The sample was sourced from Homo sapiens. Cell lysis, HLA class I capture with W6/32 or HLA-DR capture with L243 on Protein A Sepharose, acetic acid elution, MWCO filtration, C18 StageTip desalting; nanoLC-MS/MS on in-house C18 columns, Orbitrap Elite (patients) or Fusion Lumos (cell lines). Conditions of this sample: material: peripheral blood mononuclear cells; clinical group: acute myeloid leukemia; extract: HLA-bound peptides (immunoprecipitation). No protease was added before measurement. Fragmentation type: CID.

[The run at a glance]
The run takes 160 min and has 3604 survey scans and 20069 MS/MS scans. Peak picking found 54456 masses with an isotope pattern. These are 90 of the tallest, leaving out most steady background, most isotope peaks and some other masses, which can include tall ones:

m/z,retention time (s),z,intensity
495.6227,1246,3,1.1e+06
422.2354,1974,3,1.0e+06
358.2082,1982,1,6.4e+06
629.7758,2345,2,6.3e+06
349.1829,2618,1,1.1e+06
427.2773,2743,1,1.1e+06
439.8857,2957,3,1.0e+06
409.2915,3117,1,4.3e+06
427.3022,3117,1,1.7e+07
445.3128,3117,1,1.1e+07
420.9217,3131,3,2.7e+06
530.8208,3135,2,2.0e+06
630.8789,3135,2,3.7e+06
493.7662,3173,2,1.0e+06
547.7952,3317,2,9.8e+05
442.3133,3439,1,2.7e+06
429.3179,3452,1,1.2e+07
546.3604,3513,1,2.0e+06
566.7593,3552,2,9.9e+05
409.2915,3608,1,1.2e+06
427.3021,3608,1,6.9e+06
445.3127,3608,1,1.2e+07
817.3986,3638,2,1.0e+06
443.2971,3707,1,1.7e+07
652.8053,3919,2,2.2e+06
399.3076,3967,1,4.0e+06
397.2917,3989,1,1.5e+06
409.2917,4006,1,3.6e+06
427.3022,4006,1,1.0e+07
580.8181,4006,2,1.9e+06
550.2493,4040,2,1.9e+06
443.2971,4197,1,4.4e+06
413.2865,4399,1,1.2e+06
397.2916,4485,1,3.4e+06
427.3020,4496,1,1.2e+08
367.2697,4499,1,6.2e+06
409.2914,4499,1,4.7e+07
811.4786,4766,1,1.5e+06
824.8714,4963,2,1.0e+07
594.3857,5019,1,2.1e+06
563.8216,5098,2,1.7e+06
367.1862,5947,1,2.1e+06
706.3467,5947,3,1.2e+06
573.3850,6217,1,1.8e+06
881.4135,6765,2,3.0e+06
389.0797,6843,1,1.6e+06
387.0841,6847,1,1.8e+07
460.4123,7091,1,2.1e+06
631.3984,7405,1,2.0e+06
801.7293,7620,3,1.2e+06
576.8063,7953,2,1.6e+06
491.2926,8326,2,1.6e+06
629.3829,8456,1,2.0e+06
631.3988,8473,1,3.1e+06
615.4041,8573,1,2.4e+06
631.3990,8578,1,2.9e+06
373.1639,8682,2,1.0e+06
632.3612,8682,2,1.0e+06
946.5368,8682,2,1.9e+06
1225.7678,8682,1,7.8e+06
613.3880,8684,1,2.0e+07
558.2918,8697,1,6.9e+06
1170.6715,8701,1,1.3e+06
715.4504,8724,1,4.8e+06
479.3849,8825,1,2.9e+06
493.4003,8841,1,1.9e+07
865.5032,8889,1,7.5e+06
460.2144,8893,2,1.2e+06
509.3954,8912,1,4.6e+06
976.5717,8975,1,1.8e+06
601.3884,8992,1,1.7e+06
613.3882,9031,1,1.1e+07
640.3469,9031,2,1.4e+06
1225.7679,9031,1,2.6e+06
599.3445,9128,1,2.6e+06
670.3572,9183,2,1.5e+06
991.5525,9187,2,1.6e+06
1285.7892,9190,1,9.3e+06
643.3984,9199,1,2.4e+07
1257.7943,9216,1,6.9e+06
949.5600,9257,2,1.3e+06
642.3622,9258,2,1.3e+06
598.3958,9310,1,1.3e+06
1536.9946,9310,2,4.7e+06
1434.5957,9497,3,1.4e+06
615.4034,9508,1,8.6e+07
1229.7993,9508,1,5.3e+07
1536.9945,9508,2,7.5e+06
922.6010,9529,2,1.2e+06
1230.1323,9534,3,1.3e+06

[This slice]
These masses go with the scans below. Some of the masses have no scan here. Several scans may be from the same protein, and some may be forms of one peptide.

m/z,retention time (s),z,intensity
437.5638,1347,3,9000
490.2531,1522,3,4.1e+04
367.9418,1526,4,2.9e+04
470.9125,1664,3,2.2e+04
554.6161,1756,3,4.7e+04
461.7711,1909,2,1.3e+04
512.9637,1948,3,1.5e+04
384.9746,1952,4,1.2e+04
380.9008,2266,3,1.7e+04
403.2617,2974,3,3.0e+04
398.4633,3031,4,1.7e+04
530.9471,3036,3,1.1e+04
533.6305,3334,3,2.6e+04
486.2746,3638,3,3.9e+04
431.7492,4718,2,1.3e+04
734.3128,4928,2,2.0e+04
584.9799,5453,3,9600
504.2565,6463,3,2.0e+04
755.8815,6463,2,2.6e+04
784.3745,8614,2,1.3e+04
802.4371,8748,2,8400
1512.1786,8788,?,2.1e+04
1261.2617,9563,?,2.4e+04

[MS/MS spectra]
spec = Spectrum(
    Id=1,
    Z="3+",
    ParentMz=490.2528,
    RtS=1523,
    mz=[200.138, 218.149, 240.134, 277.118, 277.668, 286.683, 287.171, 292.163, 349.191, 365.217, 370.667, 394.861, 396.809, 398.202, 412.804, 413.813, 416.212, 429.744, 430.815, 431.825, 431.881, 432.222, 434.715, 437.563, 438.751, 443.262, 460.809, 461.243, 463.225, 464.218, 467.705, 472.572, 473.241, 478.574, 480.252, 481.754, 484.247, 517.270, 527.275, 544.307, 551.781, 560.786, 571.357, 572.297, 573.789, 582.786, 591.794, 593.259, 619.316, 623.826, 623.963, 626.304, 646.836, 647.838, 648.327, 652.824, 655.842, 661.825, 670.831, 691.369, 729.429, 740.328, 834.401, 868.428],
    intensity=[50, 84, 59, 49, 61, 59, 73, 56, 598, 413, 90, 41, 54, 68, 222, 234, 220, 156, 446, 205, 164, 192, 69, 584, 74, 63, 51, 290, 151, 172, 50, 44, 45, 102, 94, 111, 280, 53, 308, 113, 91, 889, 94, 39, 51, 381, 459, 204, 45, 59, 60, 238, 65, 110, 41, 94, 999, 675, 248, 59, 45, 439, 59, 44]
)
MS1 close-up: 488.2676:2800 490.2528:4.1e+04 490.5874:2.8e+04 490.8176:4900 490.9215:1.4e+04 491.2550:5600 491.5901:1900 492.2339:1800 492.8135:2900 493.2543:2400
Marked peaks: 200.14 = y2-H2O; 218.15 = y2; 277.12 = internal FE; 287.17 = b3; 292.16 = b6-H2O^2+; 349.19 = y3; 365.22 = b7^2+; 370.67 = y6^2+; 398.20 = b4-H2O; 416.21 = b4; 429.74 = b8-H2O^2+; 434.72 = y7^2+; 437.56 = y11^3+; 438.75 = b8^2+; 443.26 = internal KEKG; 461.24 = y12^3+; 463.23 = y8^2+; 464.22 = y4; 484.25 = p-H2O^3+; 527.28 = y9^2+; 544.31 = b5; 551.78 = b10-H2O^2+; 560.79 = b10^2+; 582.79 = y10-H2O^2+; 591.79 = y10^2+; 593.26 = y5; 626.30 = b11^2+; 646.84 = y11-H2O^2+; 652.82 = b12-H2O^2+; 655.84 = y11^2+; 661.83 = b12^2+; 729.43 = b7; 740.33 = y6; 868.43 = y7
First choice: SAKEKGKFEDMAK, 99%

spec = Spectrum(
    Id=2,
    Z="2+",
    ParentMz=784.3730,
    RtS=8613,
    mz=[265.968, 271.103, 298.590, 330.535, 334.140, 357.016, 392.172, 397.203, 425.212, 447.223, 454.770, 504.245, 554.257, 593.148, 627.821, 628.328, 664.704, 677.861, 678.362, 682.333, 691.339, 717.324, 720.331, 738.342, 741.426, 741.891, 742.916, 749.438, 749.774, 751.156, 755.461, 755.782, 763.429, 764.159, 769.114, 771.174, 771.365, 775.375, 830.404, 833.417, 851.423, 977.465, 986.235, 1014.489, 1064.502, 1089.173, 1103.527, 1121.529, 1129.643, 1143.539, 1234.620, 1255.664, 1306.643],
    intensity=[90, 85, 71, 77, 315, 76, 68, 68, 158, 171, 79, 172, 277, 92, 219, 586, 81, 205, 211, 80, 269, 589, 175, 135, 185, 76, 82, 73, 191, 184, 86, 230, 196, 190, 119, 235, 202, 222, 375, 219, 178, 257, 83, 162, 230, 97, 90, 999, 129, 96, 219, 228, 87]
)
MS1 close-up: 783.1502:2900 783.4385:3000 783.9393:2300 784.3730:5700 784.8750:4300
Marked peaks: 334.14 = b3; 425.21 = y3; 447.22 = b4; 504.25 = b5; 554.26 = y4; 682.33 = y11-H2O^2+; 691.34 = y11^2+; 717.32 = y5; 720.33 = b7-H2O; 738.34 = b7; 775.38 = p-H2O^2+; 830.40 = y6; 833.42 = b8-H2O; 851.42 = b8; 977.47 = y7; 1014.49 = b9; 1064.50 = y8; 1103.53 = y9-H2O; 1121.53 = y9; 1143.54 = b10; 1234.62 = y10
First choice: DAFLGSFLYEYSR, 99%

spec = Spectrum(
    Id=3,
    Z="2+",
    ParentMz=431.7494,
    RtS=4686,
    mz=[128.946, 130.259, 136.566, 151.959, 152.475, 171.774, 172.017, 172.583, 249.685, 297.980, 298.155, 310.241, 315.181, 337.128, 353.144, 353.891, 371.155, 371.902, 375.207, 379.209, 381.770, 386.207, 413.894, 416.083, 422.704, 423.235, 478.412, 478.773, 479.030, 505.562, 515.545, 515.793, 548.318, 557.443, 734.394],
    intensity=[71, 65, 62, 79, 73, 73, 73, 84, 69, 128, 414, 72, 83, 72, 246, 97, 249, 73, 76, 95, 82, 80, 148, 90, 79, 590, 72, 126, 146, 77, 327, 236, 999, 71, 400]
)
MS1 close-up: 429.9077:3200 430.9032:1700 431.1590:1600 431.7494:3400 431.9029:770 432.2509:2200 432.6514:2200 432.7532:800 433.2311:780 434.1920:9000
Marked peaks: no assignments
First choice: not identified

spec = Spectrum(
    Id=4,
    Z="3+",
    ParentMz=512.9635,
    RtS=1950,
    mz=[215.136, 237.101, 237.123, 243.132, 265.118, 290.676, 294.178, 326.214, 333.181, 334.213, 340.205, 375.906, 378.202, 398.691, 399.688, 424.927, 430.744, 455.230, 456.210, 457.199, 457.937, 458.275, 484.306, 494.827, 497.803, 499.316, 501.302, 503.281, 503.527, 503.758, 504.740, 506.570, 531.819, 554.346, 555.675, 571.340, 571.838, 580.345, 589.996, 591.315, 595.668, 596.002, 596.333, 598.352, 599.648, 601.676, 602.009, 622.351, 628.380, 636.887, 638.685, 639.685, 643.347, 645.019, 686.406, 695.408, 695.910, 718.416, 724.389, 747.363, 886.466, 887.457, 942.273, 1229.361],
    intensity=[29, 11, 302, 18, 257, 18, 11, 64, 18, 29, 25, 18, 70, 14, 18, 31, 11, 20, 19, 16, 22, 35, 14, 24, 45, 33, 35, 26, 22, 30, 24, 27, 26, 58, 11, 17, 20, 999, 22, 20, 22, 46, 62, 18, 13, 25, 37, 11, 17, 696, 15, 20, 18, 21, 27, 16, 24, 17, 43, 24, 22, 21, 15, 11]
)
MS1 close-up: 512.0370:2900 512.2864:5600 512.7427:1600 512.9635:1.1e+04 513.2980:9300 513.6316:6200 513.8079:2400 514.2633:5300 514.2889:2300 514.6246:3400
Marked peaks: 237.12 = a2; 265.12 = b2; 294.18 = y2; 326.21 = y5^2+; 378.20 = b3; 424.93 = y11^3+; 531.82 = y9^2+; 571.34 = y10-H2O^2+; 571.84 = y10-H2O^2+ iso1; 580.35 = y10^2+; 622.35 = b11^2+; 628.38 = y11-NH3^2+; 636.89 = y11^2+; 686.41 = b12^2+; 718.42 = y12^2+; 886.47 = b8
First choice: TYIPPKGETKKKF, 99%

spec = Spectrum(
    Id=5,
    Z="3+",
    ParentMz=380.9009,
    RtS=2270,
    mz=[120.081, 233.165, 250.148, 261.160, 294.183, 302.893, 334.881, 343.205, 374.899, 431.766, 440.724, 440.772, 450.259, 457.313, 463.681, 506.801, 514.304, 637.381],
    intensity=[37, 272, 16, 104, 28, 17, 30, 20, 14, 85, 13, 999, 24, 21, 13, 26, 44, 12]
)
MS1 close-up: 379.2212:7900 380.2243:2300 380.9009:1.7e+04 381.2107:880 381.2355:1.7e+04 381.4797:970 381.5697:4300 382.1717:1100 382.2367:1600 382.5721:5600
Marked peaks: 120.08 = imm F; 233.17 = a2; 250.15 = y5^2+; 261.16 = b2; 294.18 = y8^3+; 343.21 = y9^3+; 374.90 = p-H2O^3+; 431.77 = y8-H2O^2+; 440.77 = y8^2+; 514.30 = b4; 637.38 = internal PRKPSA
First choice: LFPRKPSAPK, 85%; anything else, 15%

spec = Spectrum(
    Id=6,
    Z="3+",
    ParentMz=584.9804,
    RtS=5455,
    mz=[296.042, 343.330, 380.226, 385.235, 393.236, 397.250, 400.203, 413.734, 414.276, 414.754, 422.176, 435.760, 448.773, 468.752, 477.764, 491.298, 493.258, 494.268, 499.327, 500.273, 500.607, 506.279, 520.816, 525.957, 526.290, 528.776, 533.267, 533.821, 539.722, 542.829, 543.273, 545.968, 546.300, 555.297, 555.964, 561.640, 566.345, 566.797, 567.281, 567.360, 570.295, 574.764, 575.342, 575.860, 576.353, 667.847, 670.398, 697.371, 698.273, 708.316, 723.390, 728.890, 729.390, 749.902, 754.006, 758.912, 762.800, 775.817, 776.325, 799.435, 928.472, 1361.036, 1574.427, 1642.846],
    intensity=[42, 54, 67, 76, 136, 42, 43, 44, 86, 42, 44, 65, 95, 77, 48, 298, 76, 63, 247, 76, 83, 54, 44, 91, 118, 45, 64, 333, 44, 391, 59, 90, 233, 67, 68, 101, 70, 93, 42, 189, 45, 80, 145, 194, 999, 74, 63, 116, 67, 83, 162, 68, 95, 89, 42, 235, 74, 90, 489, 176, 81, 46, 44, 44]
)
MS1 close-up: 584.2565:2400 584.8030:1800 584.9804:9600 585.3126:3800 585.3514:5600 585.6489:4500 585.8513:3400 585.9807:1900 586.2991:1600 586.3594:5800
Marked peaks: 468.75 = y8-H2O^2+; 477.76 = y8^2+; 533.27 = y9-H2O^2+; 670.40 = b6; 697.37 = y6; 723.39 = b12^2+; 749.90 = b13-H2O^2+; 758.91 = b13^2+; 799.44 = b7; 928.47 = b8
First choice: ARVITEEEKNFKAFA, 90%

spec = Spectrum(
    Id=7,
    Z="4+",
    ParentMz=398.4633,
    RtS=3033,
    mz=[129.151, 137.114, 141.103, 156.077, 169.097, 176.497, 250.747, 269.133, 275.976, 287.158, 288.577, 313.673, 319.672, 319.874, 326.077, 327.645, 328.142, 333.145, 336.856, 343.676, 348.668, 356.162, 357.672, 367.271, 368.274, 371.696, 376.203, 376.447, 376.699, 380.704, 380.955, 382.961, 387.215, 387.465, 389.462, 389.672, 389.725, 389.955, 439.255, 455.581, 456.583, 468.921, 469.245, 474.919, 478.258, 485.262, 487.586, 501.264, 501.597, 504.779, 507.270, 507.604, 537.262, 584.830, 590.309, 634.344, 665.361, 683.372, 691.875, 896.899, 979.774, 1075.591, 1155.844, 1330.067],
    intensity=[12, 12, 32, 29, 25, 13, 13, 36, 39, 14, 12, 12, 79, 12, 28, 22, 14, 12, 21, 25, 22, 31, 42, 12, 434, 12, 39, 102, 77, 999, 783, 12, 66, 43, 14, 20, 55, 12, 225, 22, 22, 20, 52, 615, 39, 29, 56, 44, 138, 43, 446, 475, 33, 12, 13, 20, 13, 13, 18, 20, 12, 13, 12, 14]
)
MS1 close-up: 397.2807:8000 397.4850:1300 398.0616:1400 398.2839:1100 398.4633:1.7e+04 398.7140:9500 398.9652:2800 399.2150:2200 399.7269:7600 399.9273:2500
Marked peaks: 141.10 = a2; 156.08 = y1; 169.10 = b2; 269.13 = y4^2+; 336.86 = y8^3+; 348.67 = b7-H2O^2+; 357.67 = b7^2+; 380.70 = y13^4+; 380.96 = y13^4+ iso1; 389.73 = y6^2+; 439.26 = y7^2+; 474.92 = y12^3+; 504.78 = y8^2+; 507.27 = y13^3+; 507.60 = y13^3+ iso1; 537.26 = y4; 590.31 = y10^2+; 665.36 = y5
First choice: APSRNGMVLKPHFH, 99%

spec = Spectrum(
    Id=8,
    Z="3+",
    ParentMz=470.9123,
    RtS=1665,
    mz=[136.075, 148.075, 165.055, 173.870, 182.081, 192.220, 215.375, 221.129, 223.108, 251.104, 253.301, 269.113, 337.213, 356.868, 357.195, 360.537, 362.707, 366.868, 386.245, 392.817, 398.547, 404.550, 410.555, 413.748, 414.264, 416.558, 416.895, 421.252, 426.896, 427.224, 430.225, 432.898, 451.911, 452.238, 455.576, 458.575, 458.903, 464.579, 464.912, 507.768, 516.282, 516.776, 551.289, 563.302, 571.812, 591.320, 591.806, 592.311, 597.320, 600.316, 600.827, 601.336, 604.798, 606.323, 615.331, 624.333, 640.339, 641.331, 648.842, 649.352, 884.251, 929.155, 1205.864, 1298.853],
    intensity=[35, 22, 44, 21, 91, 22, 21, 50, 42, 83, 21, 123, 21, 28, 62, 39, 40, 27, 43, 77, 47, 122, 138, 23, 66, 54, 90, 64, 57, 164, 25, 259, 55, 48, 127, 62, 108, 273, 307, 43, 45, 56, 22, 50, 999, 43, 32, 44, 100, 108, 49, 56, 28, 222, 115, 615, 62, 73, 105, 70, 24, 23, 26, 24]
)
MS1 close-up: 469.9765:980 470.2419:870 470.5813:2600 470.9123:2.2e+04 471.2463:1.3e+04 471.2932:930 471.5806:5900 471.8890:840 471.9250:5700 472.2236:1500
Marked peaks: 136.08 = imm Y; 182.08 = y1; 251.10 = y2-H2O; 269.11 = y2; 432.90 = y11^3+; 464.91 = p-H2O^3+; 507.77 = b10^2+; 563.30 = b11-NH3^2+; 571.81 = b11^2+; 591.32 = y10-H2O^2+; 591.81 = y10-NH3^2+; 592.31 = y10-NH3^2+ iso1; 600.32 = y10^2+; 606.32 = b12-H2O^2+; 615.33 = b12^2+; 640.34 = y11-NH3^2+; 648.84 = y11^2+
First choice: GGPGARARYQKSY, 90%

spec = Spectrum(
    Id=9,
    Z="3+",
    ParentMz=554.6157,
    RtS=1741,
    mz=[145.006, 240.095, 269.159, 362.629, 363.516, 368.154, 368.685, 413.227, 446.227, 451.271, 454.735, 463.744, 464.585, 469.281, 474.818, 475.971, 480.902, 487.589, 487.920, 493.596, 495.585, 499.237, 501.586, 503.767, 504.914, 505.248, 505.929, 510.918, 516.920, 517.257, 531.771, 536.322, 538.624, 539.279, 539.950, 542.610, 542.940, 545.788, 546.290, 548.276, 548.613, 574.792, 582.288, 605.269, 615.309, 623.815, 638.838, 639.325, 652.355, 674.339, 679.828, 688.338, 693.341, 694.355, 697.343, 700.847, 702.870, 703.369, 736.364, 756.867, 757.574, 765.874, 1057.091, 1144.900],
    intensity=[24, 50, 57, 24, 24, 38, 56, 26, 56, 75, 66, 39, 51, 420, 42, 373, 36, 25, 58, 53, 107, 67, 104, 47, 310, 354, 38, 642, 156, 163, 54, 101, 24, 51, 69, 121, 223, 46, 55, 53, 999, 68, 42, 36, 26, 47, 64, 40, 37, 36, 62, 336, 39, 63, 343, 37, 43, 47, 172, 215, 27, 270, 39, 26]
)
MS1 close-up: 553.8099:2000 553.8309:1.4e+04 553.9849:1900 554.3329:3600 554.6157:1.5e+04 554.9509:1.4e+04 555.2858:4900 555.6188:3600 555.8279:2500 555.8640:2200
Marked peaks: 240.10 = b2-H2O; 269.16 = y2; 368.15 = b3-H2O; 368.69 = y7^2+; 413.23 = internal RQQ; 454.74 = b7-H2O^2+; 463.74 = b7^2+; 531.77 = b9-H2O^2+; 548.61 = p-H2O^3+; 574.79 = y10^2+; 582.29 = y5; 605.27 = internal PGPSEH; 623.82 = b11-H2O^2+; 638.84 = y11^2+; 652.36 = b5-H2O; 688.34 = b12-H2O^2+; 694.36 = y12-NH3^2+; 697.34 = b12^2+; 702.87 = y12^2+; 703.37 = y12^2+ iso1; 736.36 = y7; 756.87 = b13-H2O^2+; 765.87 = b13^2+
First choice: EQQKRQQPGPSEHI, 99%

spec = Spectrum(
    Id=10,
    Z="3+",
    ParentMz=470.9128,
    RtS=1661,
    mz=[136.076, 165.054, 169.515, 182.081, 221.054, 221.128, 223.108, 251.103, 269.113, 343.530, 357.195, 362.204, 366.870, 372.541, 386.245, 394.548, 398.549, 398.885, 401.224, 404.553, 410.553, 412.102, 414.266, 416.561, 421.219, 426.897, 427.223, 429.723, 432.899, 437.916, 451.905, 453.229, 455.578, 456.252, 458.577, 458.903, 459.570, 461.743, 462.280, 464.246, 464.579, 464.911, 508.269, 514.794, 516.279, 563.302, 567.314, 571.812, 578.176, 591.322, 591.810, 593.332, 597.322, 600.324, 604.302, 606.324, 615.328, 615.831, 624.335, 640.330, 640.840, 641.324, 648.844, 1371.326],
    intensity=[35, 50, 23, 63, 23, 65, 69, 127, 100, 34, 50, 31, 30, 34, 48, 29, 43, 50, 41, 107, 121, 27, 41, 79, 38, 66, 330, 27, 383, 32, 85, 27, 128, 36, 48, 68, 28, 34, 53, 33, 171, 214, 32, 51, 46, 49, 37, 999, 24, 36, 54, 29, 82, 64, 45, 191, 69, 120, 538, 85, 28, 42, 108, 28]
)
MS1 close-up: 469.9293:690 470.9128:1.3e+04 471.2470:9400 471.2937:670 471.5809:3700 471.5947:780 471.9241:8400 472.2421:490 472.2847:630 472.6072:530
The same precursor as scan 8 and at about the same time. Shared peaks include that scan's b11^2+, b12^2+, y1, y2, y11^2+ and y11^3+.
Marked peaks: 136.08 = imm Y; 182.08 = y1; 251.10 = y2-H2O; 269.11 = y2; 362.20 = b8^2+; 432.90 = y11^3+; 451.91 = y12^3+; 464.91 = p-H2O^3+; 563.30 = b11-NH3^2+; 571.81 = b11^2+; 591.81 = y10-NH3^2+; 606.32 = b12-H2O^2+; 615.33 = b12^2+; 640.33 = y11-NH3^2+; 648.84 = y11^2+
First choice: GGPGARARYQKSY, 90%

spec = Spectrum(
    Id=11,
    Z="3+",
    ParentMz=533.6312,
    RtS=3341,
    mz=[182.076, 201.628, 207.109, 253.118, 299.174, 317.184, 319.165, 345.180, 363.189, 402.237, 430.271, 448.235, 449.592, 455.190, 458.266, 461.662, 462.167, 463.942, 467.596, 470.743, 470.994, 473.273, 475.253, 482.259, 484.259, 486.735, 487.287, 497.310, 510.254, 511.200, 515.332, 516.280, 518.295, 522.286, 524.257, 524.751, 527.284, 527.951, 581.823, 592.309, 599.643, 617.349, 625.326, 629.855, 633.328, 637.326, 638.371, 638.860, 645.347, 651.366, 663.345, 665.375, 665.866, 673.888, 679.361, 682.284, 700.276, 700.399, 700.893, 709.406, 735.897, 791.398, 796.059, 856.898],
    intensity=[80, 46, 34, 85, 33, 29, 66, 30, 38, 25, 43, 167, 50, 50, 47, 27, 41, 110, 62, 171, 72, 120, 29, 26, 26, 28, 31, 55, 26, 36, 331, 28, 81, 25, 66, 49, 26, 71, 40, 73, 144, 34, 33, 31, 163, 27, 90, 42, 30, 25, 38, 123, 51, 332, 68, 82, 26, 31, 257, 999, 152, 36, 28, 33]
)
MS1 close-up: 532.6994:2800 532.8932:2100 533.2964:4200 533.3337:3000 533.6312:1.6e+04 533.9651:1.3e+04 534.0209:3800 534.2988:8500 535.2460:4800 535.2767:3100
Marked peaks: 253.12 = y2; 486.74 = y8^2+; 527.95 = p-NH3^3+; 581.82 = b9^2+; 629.86 = b10-NH3^2+; 638.37 = b10^2+; 663.35 = y6-NH3; 665.38 = b11-NH3^2+; 673.89 = b11^2+; 679.36 = y11^2+; 700.40 = b12-H2O^2+; 700.89 = b12-NH3^2+; 709.41 = b12^2+; 735.90 = y12^2+; 791.40 = y7-H2O
First choice: KLKEKYEKDIAAY, 99%

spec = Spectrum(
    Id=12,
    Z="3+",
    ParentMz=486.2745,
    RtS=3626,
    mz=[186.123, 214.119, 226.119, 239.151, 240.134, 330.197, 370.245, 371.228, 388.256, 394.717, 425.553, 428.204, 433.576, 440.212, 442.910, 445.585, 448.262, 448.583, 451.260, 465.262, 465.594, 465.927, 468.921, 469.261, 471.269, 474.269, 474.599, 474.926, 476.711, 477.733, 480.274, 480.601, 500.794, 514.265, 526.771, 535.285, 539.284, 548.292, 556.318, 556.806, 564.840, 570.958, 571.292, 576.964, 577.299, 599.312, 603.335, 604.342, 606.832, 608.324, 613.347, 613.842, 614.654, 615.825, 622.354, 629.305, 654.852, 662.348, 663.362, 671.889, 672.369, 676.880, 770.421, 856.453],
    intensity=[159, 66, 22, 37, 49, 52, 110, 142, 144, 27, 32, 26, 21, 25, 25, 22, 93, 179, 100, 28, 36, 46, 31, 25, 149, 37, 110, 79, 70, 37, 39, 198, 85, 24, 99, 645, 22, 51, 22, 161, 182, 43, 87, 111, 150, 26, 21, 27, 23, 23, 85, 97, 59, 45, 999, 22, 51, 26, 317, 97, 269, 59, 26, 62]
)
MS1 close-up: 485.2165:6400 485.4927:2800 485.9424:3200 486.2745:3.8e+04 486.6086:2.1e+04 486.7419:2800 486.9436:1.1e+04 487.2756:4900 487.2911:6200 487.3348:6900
Marked peaks: 186.12 = a2; 214.12 = b2; 330.20 = y5^2+; 370.25 = y3-H2O; 371.23 = y3-NH3; 388.26 = y3; 394.72 = y6^2+; 440.21 = b4-NH3; 448.26 = y11^3+; 451.26 = y7^2+; 469.26 = b8-NH3^2+; 480.27 = p-H2O^3+; 480.60 = p-NH3^3+; 500.79 = y8^2+; 514.27 = internal LERD; 526.77 = b9-NH3^2+; 535.29 = b9^2+; 539.28 = b5-NH3; 564.84 = y9^2+; 599.31 = b10^2+; 613.35 = y10-H2O^2+; 613.84 = y10-NH3^2+; 622.35 = y10^2+; 654.85 = b11-NH3^2+; 663.36 = b11^2+; 671.89 = y11^2+; 770.42 = y6-H2O
First choice: NVDKVLERDQKL, 99%

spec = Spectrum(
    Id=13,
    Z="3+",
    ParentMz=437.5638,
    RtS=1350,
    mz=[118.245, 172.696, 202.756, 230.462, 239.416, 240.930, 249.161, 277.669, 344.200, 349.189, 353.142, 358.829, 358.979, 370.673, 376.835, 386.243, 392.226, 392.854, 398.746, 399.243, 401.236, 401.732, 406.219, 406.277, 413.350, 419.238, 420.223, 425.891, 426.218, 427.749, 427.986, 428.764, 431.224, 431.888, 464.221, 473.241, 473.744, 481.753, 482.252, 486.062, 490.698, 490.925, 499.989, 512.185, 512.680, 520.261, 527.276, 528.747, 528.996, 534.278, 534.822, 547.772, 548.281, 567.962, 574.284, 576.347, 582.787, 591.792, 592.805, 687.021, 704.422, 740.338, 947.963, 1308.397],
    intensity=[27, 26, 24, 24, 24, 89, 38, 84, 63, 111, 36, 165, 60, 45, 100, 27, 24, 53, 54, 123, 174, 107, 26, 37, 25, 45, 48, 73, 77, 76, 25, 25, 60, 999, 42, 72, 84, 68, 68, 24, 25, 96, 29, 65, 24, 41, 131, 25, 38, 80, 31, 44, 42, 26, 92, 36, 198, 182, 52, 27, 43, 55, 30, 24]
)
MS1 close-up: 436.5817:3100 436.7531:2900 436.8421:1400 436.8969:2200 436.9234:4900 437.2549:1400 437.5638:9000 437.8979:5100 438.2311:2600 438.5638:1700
Against scan 1, the neutral mass is about 158.07 Da lighter. Recurring here: that scan's y3, y4, y6, y6^2+, y9^2+ and y10^2+. Moved by the same mass, divided by the ion's charge: that scan's b5 to 386.24 (b3 here), b10^2+ to 481.75 (b8^2+ here), b12^2+ to 582.79 (b10^2+ here).
Marked peaks: 277.67 = b5-NH3^2+; 349.19 = y3; 370.67 = y6^2+; 386.24 = b3; 431.89 = p-NH3^3+; 464.22 = y4; 473.24 = b8-NH3^2+; 473.74 = b8-NH3^2+ iso1; 481.75 = b8^2+; 482.25 = b8^2+ iso1; 527.28 = y9^2+; 574.28 = b10-NH3^2+; 582.79 = b10^2+; 591.79 = y10^2+; 740.34 = y6
First choice: KEKGKFEDMAK, 99%

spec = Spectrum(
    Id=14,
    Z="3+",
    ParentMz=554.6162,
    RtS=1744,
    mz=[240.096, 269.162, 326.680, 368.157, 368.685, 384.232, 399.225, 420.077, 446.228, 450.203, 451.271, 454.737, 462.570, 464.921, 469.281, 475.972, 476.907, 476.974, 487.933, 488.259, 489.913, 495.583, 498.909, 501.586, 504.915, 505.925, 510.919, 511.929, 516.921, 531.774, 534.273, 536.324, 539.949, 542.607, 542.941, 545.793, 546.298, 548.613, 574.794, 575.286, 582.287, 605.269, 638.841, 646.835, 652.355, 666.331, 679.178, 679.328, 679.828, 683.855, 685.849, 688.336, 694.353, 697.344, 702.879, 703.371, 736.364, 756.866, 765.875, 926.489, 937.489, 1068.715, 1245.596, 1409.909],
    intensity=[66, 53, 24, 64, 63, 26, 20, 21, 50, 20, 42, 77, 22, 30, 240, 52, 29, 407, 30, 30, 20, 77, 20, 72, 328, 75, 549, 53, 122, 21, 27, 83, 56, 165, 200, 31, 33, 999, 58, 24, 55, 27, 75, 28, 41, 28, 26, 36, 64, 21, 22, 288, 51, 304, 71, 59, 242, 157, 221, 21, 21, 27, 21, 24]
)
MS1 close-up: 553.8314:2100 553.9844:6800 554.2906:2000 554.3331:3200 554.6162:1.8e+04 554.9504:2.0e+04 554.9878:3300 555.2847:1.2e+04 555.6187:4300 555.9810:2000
The same precursor as scan 9 and at about the same time. The peaks in common include scan 9's b13^2+, y2, y5, y7, y7^2+, y10^2+, y11^2+ and y12^2+.
Marked peaks: 240.10 = b2-H2O; 269.16 = y2; 326.68 = b5-H2O^2+; 368.16 = b3-H2O; 368.69 = y7^2+; 454.74 = b7-H2O^2+; 531.77 = b9-H2O^2+; 548.61 = p-H2O^3+; 574.79 = y10^2+; 582.29 = y5; 605.27 = internal PGPSEH; 638.84 = y11^2+; 652.36 = b5-H2O; 688.34 = b12-H2O^2+; 694.35 = y12-NH3^2+; 697.34 = b12^2+; 702.88 = y12^2+; 736.36 = y7; 756.87 = b13-H2O^2+; 765.88 = b13^2+; 926.49 = b7
First choice: EQQKRQQPGPSEHI, 99%

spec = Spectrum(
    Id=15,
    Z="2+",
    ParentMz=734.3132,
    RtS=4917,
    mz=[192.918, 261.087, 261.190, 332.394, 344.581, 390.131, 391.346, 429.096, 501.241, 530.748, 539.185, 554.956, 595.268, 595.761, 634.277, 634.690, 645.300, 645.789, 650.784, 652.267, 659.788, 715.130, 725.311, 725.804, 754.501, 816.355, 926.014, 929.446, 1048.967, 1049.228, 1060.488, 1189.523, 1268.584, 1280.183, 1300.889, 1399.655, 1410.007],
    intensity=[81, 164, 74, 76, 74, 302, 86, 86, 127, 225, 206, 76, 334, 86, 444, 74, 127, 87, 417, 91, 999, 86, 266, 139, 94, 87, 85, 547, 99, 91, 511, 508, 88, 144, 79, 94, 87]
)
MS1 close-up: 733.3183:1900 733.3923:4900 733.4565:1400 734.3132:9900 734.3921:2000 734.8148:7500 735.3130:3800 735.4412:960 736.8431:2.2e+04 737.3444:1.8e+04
Marked peaks: 261.09 = y2-H2O; 390.13 = y3-H2O; 501.24 = b5; 530.75 = b12^2+; 539.19 = y4; 595.27 = b13^2+; 634.28 = y13^2+; 645.30 = b7; 650.78 = b14-H2O^2+; 652.27 = y5; 659.79 = b14^2+; 725.31 = p-H2O^2+; 725.80 = p-NH3^2+; 816.36 = b10; 929.45 = b11; 1060.49 = b12; 1189.52 = b13
First choice: AESGRSGGGGLMEEM, 99%

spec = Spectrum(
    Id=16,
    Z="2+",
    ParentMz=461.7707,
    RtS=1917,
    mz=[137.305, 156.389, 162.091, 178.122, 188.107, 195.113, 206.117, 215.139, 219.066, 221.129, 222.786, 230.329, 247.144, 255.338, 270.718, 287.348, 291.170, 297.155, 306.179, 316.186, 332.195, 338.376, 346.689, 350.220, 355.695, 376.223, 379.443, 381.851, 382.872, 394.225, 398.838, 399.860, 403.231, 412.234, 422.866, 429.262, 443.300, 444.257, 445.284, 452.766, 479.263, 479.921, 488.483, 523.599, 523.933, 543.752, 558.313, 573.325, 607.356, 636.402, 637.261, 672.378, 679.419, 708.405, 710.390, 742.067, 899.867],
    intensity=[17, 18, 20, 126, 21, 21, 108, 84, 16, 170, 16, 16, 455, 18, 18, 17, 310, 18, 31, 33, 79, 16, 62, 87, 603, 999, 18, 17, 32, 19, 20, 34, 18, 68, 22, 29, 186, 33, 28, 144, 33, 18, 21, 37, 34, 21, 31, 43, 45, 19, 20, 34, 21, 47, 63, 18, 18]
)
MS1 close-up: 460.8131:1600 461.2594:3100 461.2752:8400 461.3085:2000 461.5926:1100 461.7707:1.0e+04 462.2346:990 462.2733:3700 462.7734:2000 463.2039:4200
Marked peaks: 215.14 = y2; 316.19 = y3; 346.69 = y6-H2O^2+; 350.22 = b3; 355.70 = y6^2+; 394.23 = b7-H2O^2+; 403.23 = b7^2+; 412.23 = y7^2+; 452.77 = p-H2O^2+; 479.26 = b4; 573.33 = y5; 607.36 = b5; 708.41 = b6; 710.39 = y6
First choice: VLHEKTPV, 99%

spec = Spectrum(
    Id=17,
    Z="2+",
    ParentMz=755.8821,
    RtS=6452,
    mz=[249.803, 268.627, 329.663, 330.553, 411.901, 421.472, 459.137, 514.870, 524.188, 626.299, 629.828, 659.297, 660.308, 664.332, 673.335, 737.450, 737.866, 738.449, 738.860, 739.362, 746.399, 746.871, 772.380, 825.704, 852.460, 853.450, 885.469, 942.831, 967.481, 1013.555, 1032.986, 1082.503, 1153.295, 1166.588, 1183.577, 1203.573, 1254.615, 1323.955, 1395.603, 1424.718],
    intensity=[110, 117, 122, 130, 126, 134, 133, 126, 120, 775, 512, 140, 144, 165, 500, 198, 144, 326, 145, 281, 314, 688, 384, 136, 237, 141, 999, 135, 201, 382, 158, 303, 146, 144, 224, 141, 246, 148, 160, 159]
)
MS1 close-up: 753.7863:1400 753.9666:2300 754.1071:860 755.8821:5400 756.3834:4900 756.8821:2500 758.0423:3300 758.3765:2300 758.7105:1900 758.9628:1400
Marked peaks: 626.30 = y5; 629.83 = b11^2+; 659.30 = b6; 664.33 = b12-H2O^2+; 673.34 = b12^2+; 746.87 = p-H2O^2+; 772.38 = b7; 852.46 = y7; 885.47 = b8; 967.48 = y8; 1013.56 = b9; 1082.50 = y9; 1183.58 = y10; 1254.62 = y11
First choice: KQATDDIIKNMSF, 99%

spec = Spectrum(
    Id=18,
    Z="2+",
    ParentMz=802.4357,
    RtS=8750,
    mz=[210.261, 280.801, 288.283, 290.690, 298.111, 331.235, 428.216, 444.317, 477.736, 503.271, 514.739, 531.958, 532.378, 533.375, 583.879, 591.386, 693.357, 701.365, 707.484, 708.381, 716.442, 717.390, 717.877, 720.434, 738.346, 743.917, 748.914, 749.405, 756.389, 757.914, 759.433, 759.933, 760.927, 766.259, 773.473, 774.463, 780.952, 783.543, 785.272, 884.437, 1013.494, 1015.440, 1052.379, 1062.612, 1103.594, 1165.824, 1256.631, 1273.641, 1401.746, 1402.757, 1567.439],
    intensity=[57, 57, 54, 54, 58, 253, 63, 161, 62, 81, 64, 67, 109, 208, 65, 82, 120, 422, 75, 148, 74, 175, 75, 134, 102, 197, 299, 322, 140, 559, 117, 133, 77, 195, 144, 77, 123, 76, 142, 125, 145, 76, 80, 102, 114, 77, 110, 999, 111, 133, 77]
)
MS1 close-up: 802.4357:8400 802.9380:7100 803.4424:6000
Marked peaks: 331.24 = y3; 428.22 = b4; 444.32 = y4; 591.39 = y5; 701.37 = b12^2+; 708.38 = y12-H2O^2+; 717.39 = y12^2+; 720.43 = y6; 748.91 = b13-H2O^2+; 749.41 = b13-NH3^2+; 756.39 = b7; 757.91 = b13^2+; 884.44 = b8; 1013.49 = b9; 1062.61 = y9; 1256.63 = b11-NH3; 1273.64 = b11; 1401.75 = b12; 1402.76 = b12 iso1
First choice: AVEQNTLQEFLKLA, 99%

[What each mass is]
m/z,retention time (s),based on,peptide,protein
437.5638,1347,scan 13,KEKGKFEDMAK,HMGB1 (or a close relative)
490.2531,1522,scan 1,SAKEKGKFEDMAK,HMGB1 (or a close relative)
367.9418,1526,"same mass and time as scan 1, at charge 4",SAKEKGKFEDMAK,HMGB1 (or a close relative)
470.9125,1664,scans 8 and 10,GGPGARARYQKSY,RPS16
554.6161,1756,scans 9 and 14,EQQKRQQPGPSEHI,VASP
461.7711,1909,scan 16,VLHEKTPV,"ALB of Bos taurus, a contaminant"
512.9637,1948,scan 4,TYIPPKGETKKKF,HMGB1 (or a close relative)
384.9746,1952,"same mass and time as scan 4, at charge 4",TYIPPKGETKKKF,HMGB1 (or a close relative)
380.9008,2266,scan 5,LFPRKPSAPK,RPL13
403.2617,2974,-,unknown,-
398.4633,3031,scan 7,APSRNGMVLKPHFH,RPL13
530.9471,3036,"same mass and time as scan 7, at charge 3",APSRNGMVLKPHFH,RPL13
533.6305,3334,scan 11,KLKEKYEKDIAAY,HMGB1 (or a close relative)
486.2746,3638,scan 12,NVDKVLERDQKL,VAMP1 (or a close relative)
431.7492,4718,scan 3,unknown,-
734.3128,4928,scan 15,AESGRSGGGGLMEEM,VASP
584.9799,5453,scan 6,ARVITEEEKNFKAFA,RPL13
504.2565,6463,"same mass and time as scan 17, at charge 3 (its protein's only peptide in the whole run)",KQATDDIIKNMSF,IFT74 (rests on one peptide)
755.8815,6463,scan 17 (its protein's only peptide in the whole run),KQATDDIIKNMSF,IFT74 (rests on one peptide)
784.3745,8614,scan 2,DAFLGSFLYEYSR,"ALB of Bos taurus, a contaminant"
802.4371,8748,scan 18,AVEQNTLQEFLKLA,SH3BGRL3
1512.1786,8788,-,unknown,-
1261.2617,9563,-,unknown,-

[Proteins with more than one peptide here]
- Scans 1, 4, 11 and 13: 4 peptides of High mobility group protein B1 (HMGB1, P09429). These scans cover residues 53-65, 77-89 and 150-162 of its 215 residues. Each could also come from a close relative.
- Scans 2 and 16: 2 peptides of Albumin (ALB, P02769, Bos taurus), a common contaminant. These scans cover residues 347-359 and 485-492 of its 607 residues.
- Scans 5, 6 and 7: 3 peptides of Large ribosomal subunit protein eL13 (RPL13, P26373). These scans cover residues 2-15, 126-135 and 166-180 of its 211 residues.
- Scans 9, 14 and 15: 2 peptides of Vasodilator-stimulated phosphoprotein (VASP, P50552). These scans cover residues 139-152 and 253-267 of its 380 residues.